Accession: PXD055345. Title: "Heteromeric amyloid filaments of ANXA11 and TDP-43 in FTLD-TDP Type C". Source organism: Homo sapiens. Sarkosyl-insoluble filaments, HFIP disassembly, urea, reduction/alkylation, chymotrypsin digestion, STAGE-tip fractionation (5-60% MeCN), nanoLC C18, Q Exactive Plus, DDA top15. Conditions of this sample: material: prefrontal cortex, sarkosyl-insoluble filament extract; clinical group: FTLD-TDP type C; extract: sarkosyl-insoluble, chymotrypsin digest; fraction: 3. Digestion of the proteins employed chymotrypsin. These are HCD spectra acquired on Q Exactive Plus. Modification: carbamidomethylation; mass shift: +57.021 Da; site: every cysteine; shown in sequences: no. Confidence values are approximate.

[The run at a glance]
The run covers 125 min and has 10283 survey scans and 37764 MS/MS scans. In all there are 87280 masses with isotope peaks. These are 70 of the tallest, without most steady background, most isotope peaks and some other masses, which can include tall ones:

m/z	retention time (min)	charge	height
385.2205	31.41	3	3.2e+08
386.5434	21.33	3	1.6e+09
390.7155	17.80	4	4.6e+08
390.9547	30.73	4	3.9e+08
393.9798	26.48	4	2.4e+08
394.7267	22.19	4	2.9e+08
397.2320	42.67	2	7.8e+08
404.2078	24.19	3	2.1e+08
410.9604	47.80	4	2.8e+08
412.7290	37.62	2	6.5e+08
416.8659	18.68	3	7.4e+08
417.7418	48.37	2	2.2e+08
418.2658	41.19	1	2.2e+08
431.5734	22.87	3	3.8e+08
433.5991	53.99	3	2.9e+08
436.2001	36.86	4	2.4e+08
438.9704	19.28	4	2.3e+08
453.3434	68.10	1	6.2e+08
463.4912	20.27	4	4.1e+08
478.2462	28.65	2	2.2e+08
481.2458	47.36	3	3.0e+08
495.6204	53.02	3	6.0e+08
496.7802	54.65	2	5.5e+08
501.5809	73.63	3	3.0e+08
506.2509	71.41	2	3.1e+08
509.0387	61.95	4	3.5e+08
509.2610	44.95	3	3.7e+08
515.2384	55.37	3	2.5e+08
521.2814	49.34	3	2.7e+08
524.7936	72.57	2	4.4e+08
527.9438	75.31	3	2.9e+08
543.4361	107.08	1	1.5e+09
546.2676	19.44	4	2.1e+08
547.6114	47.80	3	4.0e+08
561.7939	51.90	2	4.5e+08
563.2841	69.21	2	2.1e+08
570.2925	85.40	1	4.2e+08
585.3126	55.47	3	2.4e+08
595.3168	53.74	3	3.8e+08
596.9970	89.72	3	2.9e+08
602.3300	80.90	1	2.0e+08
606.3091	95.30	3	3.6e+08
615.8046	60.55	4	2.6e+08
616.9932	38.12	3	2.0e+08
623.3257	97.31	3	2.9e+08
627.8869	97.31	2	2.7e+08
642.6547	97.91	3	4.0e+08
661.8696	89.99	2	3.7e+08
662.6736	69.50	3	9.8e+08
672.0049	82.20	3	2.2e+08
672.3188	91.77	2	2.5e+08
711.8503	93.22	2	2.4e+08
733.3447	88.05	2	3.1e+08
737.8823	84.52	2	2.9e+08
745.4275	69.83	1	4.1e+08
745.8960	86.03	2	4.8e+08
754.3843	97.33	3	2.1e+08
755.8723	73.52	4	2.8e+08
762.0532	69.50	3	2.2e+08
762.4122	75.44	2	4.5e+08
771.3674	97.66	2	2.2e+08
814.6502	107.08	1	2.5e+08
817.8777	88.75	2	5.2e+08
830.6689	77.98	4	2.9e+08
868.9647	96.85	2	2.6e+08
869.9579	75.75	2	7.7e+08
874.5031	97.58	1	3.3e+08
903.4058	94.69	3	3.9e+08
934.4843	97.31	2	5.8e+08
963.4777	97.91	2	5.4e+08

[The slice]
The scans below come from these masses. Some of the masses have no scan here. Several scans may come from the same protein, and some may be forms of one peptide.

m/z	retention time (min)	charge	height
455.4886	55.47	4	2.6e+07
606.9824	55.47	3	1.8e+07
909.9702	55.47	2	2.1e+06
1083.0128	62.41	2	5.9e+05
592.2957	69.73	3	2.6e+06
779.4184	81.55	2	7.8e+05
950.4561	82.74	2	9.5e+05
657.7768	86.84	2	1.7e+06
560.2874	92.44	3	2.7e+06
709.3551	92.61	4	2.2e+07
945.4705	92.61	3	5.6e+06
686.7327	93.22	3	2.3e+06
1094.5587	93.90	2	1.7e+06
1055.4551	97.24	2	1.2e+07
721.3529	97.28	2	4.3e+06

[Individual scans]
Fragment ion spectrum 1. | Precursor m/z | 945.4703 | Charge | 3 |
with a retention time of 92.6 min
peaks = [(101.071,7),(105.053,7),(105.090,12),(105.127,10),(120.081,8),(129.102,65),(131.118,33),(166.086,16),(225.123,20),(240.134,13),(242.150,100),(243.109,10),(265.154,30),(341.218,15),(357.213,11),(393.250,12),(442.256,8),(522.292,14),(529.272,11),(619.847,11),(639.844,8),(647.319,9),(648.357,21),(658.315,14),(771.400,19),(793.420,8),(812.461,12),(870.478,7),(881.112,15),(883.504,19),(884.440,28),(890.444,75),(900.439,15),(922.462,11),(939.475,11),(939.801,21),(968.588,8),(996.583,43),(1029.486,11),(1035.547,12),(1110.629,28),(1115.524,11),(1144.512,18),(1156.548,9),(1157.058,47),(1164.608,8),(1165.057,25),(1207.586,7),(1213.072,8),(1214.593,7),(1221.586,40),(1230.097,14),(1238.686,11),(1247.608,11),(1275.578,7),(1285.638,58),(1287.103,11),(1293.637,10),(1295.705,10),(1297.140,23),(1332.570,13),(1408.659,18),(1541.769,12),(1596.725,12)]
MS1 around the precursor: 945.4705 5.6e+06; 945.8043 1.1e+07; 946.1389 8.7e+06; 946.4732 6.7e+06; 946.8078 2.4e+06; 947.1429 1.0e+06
Peak assignments: y1 +F at 166.086 | y2 +V at 265.154 | y3 +K at 393.250 | y4 +E at 522.292 | y6 +RD at 793.420 | y7 +E at 922.462 | y8 +L at 1035.547 | y10 +EE at 1293.637 | y10 2+ at 647.319 | y11 +D at 1408.659 | y13 +GM at 1596.725 | y21 2+ at 1247.608 | y22 2+ +V at 1297.140 | b2 +LQ at 242.150 | b3 +V at 341.218 | b7 at 812.461 | b8 +A at 883.504 | b8 2+ at 442.256 | b9 +I at 996.583 | b10 +N at 1110.629 | b11 +Q at 1238.686 | b11 2+ at 619.847 | b12 +G at 1295.705 | b12 2+ at 648.357 | b14 +MD at 1541.769 | b14 2+ at 771.400 | b16 2+ +EE at 900.439 | b20 2+ at 1157.058 | b21 2+ +E at 1221.586 | b22 2+ +K at 1285.638 | b2-NH3 at 225.123 | b12-NH3 2+ at 639.844 | b21-NH3 2+ at 1213.072 | a9 at 968.588 | precursor-H2O 3+ at 939.475 | precursor-NH3 3+ at 939.801 | int(NQ) at 243.109 | int(EKV) at 357.213 | int(RDEK) at 529.272 | Q immonium at 101.071 | F immonium at 120.081
Potential peptides:
  LQVTVRDAINQGMDEELERDEKVF 99%

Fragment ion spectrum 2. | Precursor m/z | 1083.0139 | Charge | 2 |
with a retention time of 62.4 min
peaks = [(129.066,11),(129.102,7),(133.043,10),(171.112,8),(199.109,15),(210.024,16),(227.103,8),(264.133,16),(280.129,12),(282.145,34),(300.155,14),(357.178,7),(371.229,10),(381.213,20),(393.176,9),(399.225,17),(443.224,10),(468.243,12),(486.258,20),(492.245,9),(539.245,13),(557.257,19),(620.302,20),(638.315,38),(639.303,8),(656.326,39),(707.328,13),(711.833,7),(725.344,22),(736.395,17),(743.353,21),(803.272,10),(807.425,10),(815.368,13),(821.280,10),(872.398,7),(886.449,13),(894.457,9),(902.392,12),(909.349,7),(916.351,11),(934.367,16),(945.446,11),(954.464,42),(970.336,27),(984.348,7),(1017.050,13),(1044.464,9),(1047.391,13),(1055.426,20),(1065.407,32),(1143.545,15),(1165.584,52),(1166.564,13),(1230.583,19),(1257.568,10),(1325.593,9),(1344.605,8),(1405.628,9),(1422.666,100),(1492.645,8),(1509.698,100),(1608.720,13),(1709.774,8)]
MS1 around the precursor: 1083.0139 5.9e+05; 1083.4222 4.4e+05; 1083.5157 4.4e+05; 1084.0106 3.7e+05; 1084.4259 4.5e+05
Peak assignments: y2 +NF at 280.129 | y7 at 736.395 | y8 +A at 807.425 | y9 +S at 894.457 | y12 +PSS at 1165.584 | y13 +C at 1325.593 | y14 +P at 1422.666 | y14 2+ at 711.833 | y15 +S at 1509.698 | y19 2+ at 954.464 | b2 +GA at 129.066 | b6 at 557.257 | b7 +V at 656.326 | b8 +S at 743.353 | y14-NH3 at 1405.628 | y15-NH3 at 1492.645 | y19-H2O 2+ at 945.446 | b6-H2O at 539.245 | b7-H2O at 638.315 | b8-H2O at 725.344 | int(AV) at 171.112 | int(PT) at 199.109 | int(EP) at 227.103 | int(PTT-H2O) at 282.145 | int(PTT) at 300.155 | int(PTTV) at 399.225 | int(PTTVS) at 486.258 | C(cam) immonium at 133.043
Potential peptides:
  GAEPTTVSPCPSSSAKGTAVNF 99%

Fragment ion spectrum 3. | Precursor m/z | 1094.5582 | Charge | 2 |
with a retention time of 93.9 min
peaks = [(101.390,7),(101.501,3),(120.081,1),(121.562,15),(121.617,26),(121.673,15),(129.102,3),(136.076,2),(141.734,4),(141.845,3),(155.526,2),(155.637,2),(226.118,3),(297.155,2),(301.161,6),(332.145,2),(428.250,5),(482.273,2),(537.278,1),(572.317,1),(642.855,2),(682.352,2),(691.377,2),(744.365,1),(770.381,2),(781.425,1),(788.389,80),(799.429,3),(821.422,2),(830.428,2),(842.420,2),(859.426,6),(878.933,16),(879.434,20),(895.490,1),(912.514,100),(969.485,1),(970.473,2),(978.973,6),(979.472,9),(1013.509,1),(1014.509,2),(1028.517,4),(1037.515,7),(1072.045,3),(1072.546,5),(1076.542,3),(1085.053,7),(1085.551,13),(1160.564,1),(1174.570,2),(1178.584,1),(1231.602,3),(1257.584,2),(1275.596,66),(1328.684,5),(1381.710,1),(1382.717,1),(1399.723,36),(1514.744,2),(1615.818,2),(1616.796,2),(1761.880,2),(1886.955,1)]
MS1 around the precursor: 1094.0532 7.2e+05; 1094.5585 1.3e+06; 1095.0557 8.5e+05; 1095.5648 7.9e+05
Peak assignments: y8 at 912.514 | y12 at 1328.684 | y13 +A at 1399.723 | y14 +D at 1514.744 | y18 at 1886.955 | b3 +GSR at 301.161 | b6 +GTI at 572.317 | b8 +TD at 788.389 | b9 +A at 859.426 | b11 +PG at 1013.509 | b12 +F at 1160.564 | b13 +D at 1275.596 | b16 2+ +PLR at 821.422 | b17 2+ +D at 878.933 | b19 2+ +AE at 978.973 | b20 2+ +V at 1028.517 | y8-NH3 at 895.490 | y13-H2O at 1381.710 | b8-H2O at 770.381 | b13-H2O at 1257.584 | precursor-H2O 2+ at 1085.053 | precursor-NH3 2+ at 1085.551 | int(APG) at 226.118 | int(DPLR) at 482.273 | int(PLRDAE) at 682.352 | F immonium at 120.081 | b17 2+ isotope at 879.434 | b19 2+ isotope at 979.472 | b11 isotope at 1014.509 | y13-H2O isotope at 1382.717
Potential peptides:
  GSRGTITDAPGFDPLRDAEVL isolated at M+1 99%

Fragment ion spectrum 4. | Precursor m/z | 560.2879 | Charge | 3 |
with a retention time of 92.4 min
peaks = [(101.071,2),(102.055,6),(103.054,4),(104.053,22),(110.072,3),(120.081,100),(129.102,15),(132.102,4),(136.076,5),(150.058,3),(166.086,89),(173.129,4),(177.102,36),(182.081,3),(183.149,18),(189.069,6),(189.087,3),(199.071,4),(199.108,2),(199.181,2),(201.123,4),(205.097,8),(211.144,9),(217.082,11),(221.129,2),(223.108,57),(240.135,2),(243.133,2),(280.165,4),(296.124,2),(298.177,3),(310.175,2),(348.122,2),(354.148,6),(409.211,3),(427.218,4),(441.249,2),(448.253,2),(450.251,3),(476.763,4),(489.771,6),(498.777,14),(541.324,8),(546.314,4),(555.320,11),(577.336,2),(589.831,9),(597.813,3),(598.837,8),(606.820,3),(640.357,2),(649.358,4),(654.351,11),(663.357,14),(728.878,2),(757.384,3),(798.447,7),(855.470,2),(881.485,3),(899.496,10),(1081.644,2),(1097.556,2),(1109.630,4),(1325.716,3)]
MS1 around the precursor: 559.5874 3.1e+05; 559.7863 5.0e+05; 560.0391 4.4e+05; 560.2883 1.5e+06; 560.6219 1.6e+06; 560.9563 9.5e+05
Peak assignments: y1 +F at 166.086 | y2 +G at 223.108 | y3 +M at 354.148 | b7 at 798.447 | b8 +T at 899.496 | b8 2+ at 450.251 | b9 2+ +P at 498.777 | b10 +I at 1109.630 | b10 2+ at 555.320 | b11 2+ +S at 598.837 | b12 +E at 1325.716 | b12 2+ at 663.357 | b13 2+ +M at 728.878 | b14 2+ +G at 757.384 | y2-H2O at 205.097 | b8-H2O at 881.485 | b8-H2O 2+ at 441.249 | b9-H2O 2+ at 489.771 | b10-H2O 2+ at 546.314 | b11-H2O 2+ at 589.831 | b12-H2O 2+ at 654.351 | a10 at 1081.644 | int(IS-CO) at 173.129 | int(PI-CO) at 183.149 | int(MG) at 189.069 | int(DT-CO) at 189.087 | int(DT-H2O) at 199.071 | int(TP) at 199.108 | int(IS) at 201.123 | int(PI) at 211.144 | int(DT) at 217.082 | int(PIS-H2O) at 280.165 | int(PIS) at 298.177 | int(SEM) at 348.122 | int(IDTP) at 427.218 | E immonium at 102.055 | M immonium at 104.053 | F immonium at 120.081
Potential peptides:
  GDKRIIDTPISEMGF 99%

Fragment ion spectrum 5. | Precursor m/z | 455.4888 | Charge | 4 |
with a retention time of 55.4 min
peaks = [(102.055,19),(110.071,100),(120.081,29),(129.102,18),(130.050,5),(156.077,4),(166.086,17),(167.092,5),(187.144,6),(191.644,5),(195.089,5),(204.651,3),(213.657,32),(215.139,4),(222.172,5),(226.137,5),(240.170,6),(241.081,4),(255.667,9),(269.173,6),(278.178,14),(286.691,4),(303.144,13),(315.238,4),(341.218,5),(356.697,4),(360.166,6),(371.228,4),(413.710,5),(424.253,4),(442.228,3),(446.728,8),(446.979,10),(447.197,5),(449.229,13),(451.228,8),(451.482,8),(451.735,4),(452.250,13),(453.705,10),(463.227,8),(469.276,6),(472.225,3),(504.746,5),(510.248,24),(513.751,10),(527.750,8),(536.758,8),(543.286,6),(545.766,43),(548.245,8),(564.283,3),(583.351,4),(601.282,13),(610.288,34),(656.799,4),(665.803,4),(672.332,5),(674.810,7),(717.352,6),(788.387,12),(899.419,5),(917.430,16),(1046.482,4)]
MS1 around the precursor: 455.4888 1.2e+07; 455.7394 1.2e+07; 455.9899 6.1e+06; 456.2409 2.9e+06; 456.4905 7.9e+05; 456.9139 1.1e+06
Peak assignments: y1 +F at 166.086 | y2 +H at 303.144 | y3 +G at 360.166 | y4 +S at 447.197 | y5 +T at 548.245 | y8 2+ +RSD at 453.705 | y9 2+ +I at 510.248 | y10 2+ +A at 545.766 | y11 2+ +E at 610.288 | y12 2+ +E at 674.810 | y15 3+ +KTL at 564.283 | b2 2+ +KK at 129.102 | y10-H2O 2+ at 536.758 | y11-H2O 2+ at 601.282 | y12-H2O 2+ at 665.803 | b2-NH3 at 240.170 | b3-NH3 at 341.218 | b6-NH3 2+ at 356.697 | precursor-NH3 4+ at 451.228 | int(GH-CO) at 167.092 | int(TL-CO) at 187.144 | int(GH) at 195.089 | int(TL) at 215.139 | E immonium at 102.055 | H immonium at 110.071 | F immonium at 120.081 | precursor-NH3 4+ isotope at 451.482 | precursor-NH3 4+ 2nd isotope at 451.735
Potential peptides:
  KKTLEEAIRSDTSGHF 99%

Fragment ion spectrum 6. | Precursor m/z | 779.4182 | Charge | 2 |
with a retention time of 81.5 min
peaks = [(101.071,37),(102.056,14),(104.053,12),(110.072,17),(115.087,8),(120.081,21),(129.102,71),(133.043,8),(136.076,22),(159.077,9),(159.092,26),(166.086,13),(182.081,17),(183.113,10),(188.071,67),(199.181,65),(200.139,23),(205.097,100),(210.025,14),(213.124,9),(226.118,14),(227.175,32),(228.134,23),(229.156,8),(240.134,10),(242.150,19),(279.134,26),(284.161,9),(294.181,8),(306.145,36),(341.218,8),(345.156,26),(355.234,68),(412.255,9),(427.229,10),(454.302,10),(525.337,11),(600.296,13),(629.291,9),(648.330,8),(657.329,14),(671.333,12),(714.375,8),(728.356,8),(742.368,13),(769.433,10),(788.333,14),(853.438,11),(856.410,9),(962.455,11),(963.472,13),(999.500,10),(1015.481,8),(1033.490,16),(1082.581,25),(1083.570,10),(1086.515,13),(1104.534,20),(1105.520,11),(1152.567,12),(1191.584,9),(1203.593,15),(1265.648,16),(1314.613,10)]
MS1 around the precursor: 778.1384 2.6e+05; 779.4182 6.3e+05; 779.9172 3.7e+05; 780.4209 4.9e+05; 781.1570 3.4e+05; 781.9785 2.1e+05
Peak assignments: y1 +W at 205.097 | y2 +T at 306.145 | y8 at 962.455 | y9 +A at 1033.490 | y10 +A at 1104.534 | y11 +V at 1203.593 | b2 +II at 227.175 | b3 +Q at 355.234 | b4 +V at 454.302 | b5 +A at 525.337 | b10 at 1082.581 | y3-H2O at 345.156 | y9-H2O at 1015.481 | y10-H2O at 1086.515 | y12-NH3 at 1314.613 | y12-H2O 2+ at 657.329 | a2 at 199.181 | int(GT) at 159.077 | int(AK) at 200.139 | int(QV) at 228.134 | int(IQ) at 242.150 | int(IQV) at 341.218 | int(IQVA) at 412.255 | Q immonium at 101.071 | E immonium at 102.056 | W immonium at 159.092
Potential peptides:
  IIQVAAKDNEIGTW 99%

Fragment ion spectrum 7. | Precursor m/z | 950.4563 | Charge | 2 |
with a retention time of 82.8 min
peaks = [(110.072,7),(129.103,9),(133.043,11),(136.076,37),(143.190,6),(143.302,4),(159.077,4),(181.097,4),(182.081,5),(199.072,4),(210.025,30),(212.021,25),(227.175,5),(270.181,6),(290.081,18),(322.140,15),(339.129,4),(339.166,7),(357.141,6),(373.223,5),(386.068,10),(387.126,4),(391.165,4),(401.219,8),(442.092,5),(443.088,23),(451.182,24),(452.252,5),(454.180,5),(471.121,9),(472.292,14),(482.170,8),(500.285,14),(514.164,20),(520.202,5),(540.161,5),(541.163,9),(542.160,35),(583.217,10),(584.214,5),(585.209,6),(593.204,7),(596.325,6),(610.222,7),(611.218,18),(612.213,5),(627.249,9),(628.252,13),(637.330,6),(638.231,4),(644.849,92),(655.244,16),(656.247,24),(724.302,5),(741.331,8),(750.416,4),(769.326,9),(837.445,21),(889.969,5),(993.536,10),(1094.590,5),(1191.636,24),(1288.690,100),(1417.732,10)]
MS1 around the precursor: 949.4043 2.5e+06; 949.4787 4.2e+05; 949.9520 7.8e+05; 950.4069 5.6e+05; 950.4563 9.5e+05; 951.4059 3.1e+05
Peak assignments: y1 +Y at 182.081 | y5 at 637.330 | y6 +L at 750.416 | y7 +S at 837.445 | y9 +GV at 993.536 | y10 +T at 1094.590 | y11 +P at 1191.636 | y11 2+ at 596.325 | y12 +P at 1288.690 | y12 2+ at 644.849 | y13 +E at 1417.732 | b2 +TG at 159.077 | b3 +Y at 322.140 | b4 +C at 482.170 | b5 +E at 611.218 | b5-H2O at 593.204 | a5 at 583.217 | int(CE) at 290.081 | int(PPTGV) at 452.252 | C(cam) immonium at 133.043 | Y immonium at 136.076
Potential peptides:
  TGYCEPPTGVSLREGLY isolated at M+1 99%

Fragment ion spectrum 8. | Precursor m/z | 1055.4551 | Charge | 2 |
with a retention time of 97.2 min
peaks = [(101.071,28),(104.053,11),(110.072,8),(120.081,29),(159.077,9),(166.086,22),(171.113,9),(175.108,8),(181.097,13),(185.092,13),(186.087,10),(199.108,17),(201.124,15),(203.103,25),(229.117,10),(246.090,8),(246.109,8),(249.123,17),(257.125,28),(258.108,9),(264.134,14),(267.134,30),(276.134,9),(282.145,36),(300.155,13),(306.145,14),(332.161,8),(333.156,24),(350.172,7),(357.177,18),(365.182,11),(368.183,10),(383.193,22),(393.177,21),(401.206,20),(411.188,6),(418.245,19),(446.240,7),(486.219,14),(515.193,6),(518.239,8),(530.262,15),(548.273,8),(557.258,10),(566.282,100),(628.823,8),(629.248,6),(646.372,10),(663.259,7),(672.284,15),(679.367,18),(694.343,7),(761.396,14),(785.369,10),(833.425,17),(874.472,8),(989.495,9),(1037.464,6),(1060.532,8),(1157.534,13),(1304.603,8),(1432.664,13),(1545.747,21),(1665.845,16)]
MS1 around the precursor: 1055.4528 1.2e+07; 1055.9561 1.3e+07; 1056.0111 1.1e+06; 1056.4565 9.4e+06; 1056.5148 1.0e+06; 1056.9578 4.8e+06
Peak assignments: y1 +F at 166.086 | y2 +T at 267.134 | y4 +SG at 411.188 | b3 +AGQ at 257.125 | b5 +FN at 518.239 | b9 at 1037.464 | y2-H2O at 249.123 | y3-H2O at 306.145 | y4-H2O at 393.177 | a2 at 101.071 | int(SGT) at 246.109 | int(GQF) at 333.156 | M immonium at 104.053 | F immonium at 120.081
Potential peptides:
  AGQFNQDYLSGMAANMSGTF 90%

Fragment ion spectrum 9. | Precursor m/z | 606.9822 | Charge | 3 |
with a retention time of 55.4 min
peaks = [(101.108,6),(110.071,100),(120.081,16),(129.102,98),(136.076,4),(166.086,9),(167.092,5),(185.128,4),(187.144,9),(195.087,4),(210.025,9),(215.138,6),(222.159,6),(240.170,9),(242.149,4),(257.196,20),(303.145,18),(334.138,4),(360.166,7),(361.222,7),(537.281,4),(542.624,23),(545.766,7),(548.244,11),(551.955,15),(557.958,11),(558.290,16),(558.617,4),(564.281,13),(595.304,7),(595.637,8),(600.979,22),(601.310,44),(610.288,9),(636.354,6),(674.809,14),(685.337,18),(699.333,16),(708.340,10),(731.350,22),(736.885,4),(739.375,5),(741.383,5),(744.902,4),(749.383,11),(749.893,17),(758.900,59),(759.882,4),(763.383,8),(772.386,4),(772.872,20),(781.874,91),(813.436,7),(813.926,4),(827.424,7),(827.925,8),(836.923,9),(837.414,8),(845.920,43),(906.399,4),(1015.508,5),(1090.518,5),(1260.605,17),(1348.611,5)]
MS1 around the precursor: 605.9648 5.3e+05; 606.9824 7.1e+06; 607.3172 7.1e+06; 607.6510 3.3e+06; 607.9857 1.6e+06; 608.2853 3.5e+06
Same neutral mass as scan 5, in a different charge state and at about the same time. Recurring here: scan 5's y1, y2, y3, y5, y10 2+, y11 2+, y12 2+ and y15 3+.
Peak assignments: y1 +F at 166.086 | y2 +H at 303.145 | y3 +G at 360.166 | y5 +TS at 548.244 | y8 +RSD at 906.399 | y10 +AI at 1090.518 | y10 2+ at 545.766 | y11 2+ +E at 610.288 | y12 +E at 1348.611 | y12 2+ at 674.809 | y13 2+ +L at 731.350 | y14 2+ +T at 781.874 | y15 2+ +K at 845.920 | y15 3+ at 564.281 | b2 +KK at 257.196 | b2 2+ at 129.102 | b11 2+ at 636.354 | b14 2+ +TSG at 758.900 | b15 2+ +H at 827.424 | y14-H2O 2+ at 772.872 | y15-H2O 2+ at 836.923 | y15-NH3 2+ at 837.414 | b2-NH3 at 240.170 | b14-H2O 2+ at 749.893 | a1 at 101.108 | precursor-H2O 3+ at 600.979 | precursor-NH3 3+ at 601.310 | int(GH-CO) at 167.092 | int(AI) at 185.128 | int(TL-CO) at 187.144 | int(GH) at 195.087 | int(TL) at 215.138 | H immonium at 110.071 | F immonium at 120.081 | b15 2+ isotope at 827.925
Potential peptides:
  KKTLEEAIRSDTSGHF 99%

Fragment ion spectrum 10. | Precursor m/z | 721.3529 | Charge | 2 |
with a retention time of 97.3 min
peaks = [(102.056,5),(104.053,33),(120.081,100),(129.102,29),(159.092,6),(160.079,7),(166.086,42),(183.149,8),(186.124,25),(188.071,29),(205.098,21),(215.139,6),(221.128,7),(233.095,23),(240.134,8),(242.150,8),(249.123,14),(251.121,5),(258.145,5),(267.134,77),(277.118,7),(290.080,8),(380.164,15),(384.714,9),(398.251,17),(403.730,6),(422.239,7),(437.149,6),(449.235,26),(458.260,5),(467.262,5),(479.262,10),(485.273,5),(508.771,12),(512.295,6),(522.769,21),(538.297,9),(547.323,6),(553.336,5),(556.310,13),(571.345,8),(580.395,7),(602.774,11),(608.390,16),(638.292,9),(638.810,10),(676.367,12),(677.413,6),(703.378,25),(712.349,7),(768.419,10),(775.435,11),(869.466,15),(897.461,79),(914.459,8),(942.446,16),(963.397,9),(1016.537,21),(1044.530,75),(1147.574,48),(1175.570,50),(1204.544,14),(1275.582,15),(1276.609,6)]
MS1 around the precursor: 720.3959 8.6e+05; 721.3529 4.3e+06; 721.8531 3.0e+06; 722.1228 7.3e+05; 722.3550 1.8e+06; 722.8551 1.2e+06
Peak assignments: y1 +F at 166.086 | y2 +T at 267.134 | b3 +AGL at 242.150 | b4 +R at 398.251 | b6 +PI at 608.390 | b7 +C at 768.419 | b7 2+ at 384.714 | b8 +E at 897.461 | b8 2+ at 449.235 | b9 +F at 1044.530 | b9 2+ at 522.769 | b10 +M at 1175.570 | b11 +T at 1276.609 | b11 2+ at 638.810 | y2-H2O at 249.123 | y3-H2O at 380.164 | a6 at 580.395 | a8 at 869.466 | a9 at 1016.537 | a10 at 1147.574 | precursor-H2O 2+ at 712.349 | int(MT-CO) at 205.098 | int(MT) at 233.095 | int(EF) at 277.118 | int(CE) at 290.080 | int(CEF) at 437.149 | E immonium at 102.056 | M immonium at 104.053 | F immonium at 120.081
Potential peptides:
  AGLRPICEFMTF 99%

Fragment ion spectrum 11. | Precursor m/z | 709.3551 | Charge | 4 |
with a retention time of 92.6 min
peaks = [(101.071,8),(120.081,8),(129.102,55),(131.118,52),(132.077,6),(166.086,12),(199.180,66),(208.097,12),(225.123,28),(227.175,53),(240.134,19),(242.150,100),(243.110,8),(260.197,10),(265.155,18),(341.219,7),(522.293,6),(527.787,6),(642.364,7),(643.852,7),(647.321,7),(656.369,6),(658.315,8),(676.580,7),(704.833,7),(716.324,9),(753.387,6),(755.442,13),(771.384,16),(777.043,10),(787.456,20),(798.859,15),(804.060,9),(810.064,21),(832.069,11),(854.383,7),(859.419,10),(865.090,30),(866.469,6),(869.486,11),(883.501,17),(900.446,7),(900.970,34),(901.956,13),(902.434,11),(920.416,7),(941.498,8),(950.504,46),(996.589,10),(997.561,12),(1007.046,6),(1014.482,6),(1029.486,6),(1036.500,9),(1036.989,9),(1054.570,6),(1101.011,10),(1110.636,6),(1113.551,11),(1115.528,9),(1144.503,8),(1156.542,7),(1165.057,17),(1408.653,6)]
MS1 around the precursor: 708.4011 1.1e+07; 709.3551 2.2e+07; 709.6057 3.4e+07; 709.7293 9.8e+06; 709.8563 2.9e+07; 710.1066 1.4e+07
Same neutral mass as scan 1, at another charge and at about the same time. Recurring here: that scan's b9, b10, b14 2+, y1, y2, y4, y10 2+ and y11.
Peak assignments: y1 +F at 166.086 | y2 +V at 265.155 | y4 +EK at 522.293 | y10 2+ at 647.321 | y11 +D at 1408.653 | y11 2+ at 704.833 | y13 2+ +GM at 798.859 | y21 3+ at 832.069 | y22 3+ +V at 865.090 | b2 +LQ at 242.150 | b3 +V at 341.219 | b8 at 883.501 | b9 +I at 996.589 | b10 +N at 1110.636 | b14 2+ at 771.384 | y14-NH3 2+ at 854.383 | b2-NH3 at 225.123 | b8-NH3 at 866.469 | Q immonium at 101.071 | F immonium at 120.081
Potential peptides:
  LQVTVRDAINQGMDEELERDEKVF 99%

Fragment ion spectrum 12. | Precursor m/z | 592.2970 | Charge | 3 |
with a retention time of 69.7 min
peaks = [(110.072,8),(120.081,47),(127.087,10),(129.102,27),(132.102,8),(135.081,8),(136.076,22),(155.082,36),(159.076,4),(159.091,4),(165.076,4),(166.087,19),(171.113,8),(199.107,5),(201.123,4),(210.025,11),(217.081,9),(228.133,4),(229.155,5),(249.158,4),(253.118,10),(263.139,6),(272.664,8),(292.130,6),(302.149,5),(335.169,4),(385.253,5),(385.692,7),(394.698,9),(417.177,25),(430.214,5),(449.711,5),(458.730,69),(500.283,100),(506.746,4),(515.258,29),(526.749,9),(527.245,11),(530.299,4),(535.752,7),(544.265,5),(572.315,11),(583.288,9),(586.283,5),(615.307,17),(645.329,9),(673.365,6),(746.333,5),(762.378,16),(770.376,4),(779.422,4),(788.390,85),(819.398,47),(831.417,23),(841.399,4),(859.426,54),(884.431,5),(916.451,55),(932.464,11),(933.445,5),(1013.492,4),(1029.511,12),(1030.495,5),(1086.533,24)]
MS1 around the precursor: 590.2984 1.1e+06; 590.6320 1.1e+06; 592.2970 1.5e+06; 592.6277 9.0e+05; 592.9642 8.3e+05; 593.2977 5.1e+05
Peak assignments: y4 at 500.283 | y5 +D at 615.307 | y6 +F at 762.378 | y7 +G at 819.398 | y8 +P at 916.451 | y8 2+ at 458.730 | b6 at 572.315 | b7 +T at 673.365 | b8 +D at 788.390 | b8 2+ at 394.698 | b9 +A at 859.426 | b9 2+ at 430.214 | b11 +PG at 1013.492 | b8-H2O at 770.376 | b8-H2O 2+ at 385.692 | int(PG-CO) at 127.087 | int(PG) at 155.082 | int(GT) at 159.076 | int(TD) at 217.081 | int(PGF) at 302.149 | int(PGFD) at 417.177 | F immonium at 120.081
Potential peptides:
  GSRGTITDAPGFDPLRD 99%

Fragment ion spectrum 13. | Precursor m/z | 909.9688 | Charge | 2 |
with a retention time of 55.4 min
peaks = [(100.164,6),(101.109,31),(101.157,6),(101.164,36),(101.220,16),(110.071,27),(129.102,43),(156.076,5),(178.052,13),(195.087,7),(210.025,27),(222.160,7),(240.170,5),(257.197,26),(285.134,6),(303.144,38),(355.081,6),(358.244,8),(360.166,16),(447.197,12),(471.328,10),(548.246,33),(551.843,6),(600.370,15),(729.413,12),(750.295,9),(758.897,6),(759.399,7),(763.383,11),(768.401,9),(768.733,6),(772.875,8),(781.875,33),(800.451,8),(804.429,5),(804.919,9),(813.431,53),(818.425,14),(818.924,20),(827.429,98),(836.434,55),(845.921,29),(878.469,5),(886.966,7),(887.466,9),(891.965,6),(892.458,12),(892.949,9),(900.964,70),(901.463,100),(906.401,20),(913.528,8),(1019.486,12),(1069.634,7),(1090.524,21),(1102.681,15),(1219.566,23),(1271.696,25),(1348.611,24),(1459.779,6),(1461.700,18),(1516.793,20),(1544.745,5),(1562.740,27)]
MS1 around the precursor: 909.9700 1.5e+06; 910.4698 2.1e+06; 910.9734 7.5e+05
Same neutral mass as scan 9, in a different charge state and at about the same time. Recurring here: scan 9's y2, y3, y5, y8, y10, y12, y14 2+ and y15 2+.
Peak assignments: y2 +HF at 303.144 | y3 +G at 360.166 | y4 +S at 447.197 | y5 +T at 548.246 | y8 +RSD at 906.401 | y9 +I at 1019.486 | y10 +A at 1090.524 | y11 +E at 1219.566 | y12 +E at 1348.611 | y13 +L at 1461.700 | y14 +T at 1562.740 | y14 2+ at 781.875 | y15 2+ +K at 845.921 | b2 +KK at 257.197 | b3 +T at 358.244 | b4 +L at 471.328 | b5 +E at 600.370 | b6 +E at 729.413 | b7 +A at 800.451 | b8 +I at 913.528 | b9 +R at 1069.634 | b11 +SD at 1271.696 | b13 +TS at 1459.779 | b14 +G at 1516.793 | b14 2+ at 758.897 | b15 2+ +H at 827.429 | y2-H2O at 285.134 | y14-H2O 2+ at 772.875 | b2-NH3 at 240.170 | b15-H2O 2+ at 818.425 | a1 at 101.109 | precursor-H2O 2+ at 900.964 | precursor-NH3 2+ at 901.463 | int(GH) at 195.087 | H immonium at 110.071 | b14 2+ isotope at 759.399 | b15-H2O 2+ isotope at 818.924
Potential peptides:
  KKTLEEAIRSDTSGHF 99%

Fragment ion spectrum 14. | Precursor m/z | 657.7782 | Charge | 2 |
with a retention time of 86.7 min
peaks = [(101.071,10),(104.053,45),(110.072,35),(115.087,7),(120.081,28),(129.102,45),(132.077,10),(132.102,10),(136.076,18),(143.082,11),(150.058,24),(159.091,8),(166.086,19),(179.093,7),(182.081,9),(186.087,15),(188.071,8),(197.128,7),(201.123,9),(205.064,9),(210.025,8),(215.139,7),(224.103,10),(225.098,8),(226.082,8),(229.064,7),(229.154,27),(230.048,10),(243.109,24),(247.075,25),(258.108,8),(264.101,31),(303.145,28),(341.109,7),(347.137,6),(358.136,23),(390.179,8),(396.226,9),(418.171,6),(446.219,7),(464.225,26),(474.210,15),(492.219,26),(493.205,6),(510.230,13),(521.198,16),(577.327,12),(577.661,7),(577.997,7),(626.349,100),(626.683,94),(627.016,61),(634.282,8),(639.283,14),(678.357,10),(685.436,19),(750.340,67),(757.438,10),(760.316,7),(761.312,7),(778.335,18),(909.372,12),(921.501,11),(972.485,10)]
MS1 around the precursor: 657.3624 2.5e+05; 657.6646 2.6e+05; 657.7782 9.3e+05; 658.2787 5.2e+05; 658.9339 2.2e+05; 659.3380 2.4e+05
Peak assignments: y1 +M at 150.058 | y2 +N at 264.101 | b2 +NQ at 243.109 | b3 +D at 358.136 | b4 +Y at 521.198 | b5 +L at 634.282 | b7 +SG at 778.335 | b8 +M at 909.372 | y2-NH3 at 247.075 | b2-H2O at 225.098 | b2-NH3 at 226.082 | b3-NH3 at 341.109 | b7-NH3 at 761.312 | a4 at 493.205 | a7 at 750.340 | int(SGMA) at 347.137 | Q immonium at 101.071 | M immonium at 104.053 | Y immonium at 136.076
Potential peptides:
  NQDYLSGMAANM 99%

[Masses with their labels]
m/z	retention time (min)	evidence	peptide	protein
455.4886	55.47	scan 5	KKTLEEAIRSDTSGHF	ANXA11
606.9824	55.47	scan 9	KKTLEEAIRSDTSGHF	ANXA11
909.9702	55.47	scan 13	KKTLEEAIRSDTSGHF	ANXA11
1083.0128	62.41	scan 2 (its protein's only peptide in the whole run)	GAEPTTVSPCPSSSAKGTAVNF	YES1 (rests on one peptide)
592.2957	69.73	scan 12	GSRGTITDAPGFDPLRD	ANXA11
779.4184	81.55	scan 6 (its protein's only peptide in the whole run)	IIQVAAKDNEIGTW	CNTFR (rests on one peptide)
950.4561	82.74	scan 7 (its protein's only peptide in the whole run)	TGYCEPPTGVSLREGLY isolated at M+1	CYC1 (rests on one peptide)
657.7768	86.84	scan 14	NQDYLSGMAANM	ANXA11
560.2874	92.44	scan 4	GDKRIIDTPISEMGF	PDHB
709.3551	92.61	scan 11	LQVTVRDAINQGMDEELERDEKVF	PDHB
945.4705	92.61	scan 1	LQVTVRDAINQGMDEELERDEKVF	PDHB
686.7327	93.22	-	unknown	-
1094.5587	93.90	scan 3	GSRGTITDAPGFDPLRDAEVL isolated at M+1	ANXA11
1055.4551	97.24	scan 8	AGQFNQDYLSGMAANMSGTF	ANXA11
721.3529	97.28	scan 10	AGLRPICEFMTF	PDHB

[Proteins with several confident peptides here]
- Scans 1, 4, 10 and 11: 3 peptides of Pyruvate dehydrogenase E1 component subunit beta, mitochondrial (PDHB, P11177). These scans cover residues 31-54, 78-92 and 102-113 of its 359 residues.
- Scans 3, 5, 8, 9, 12, 13 and 14: 5 peptides of Annexin A11 (ANXA11, P50995). These scans cover residues 46-65, 189-209 and 319-334 of its 505 residues.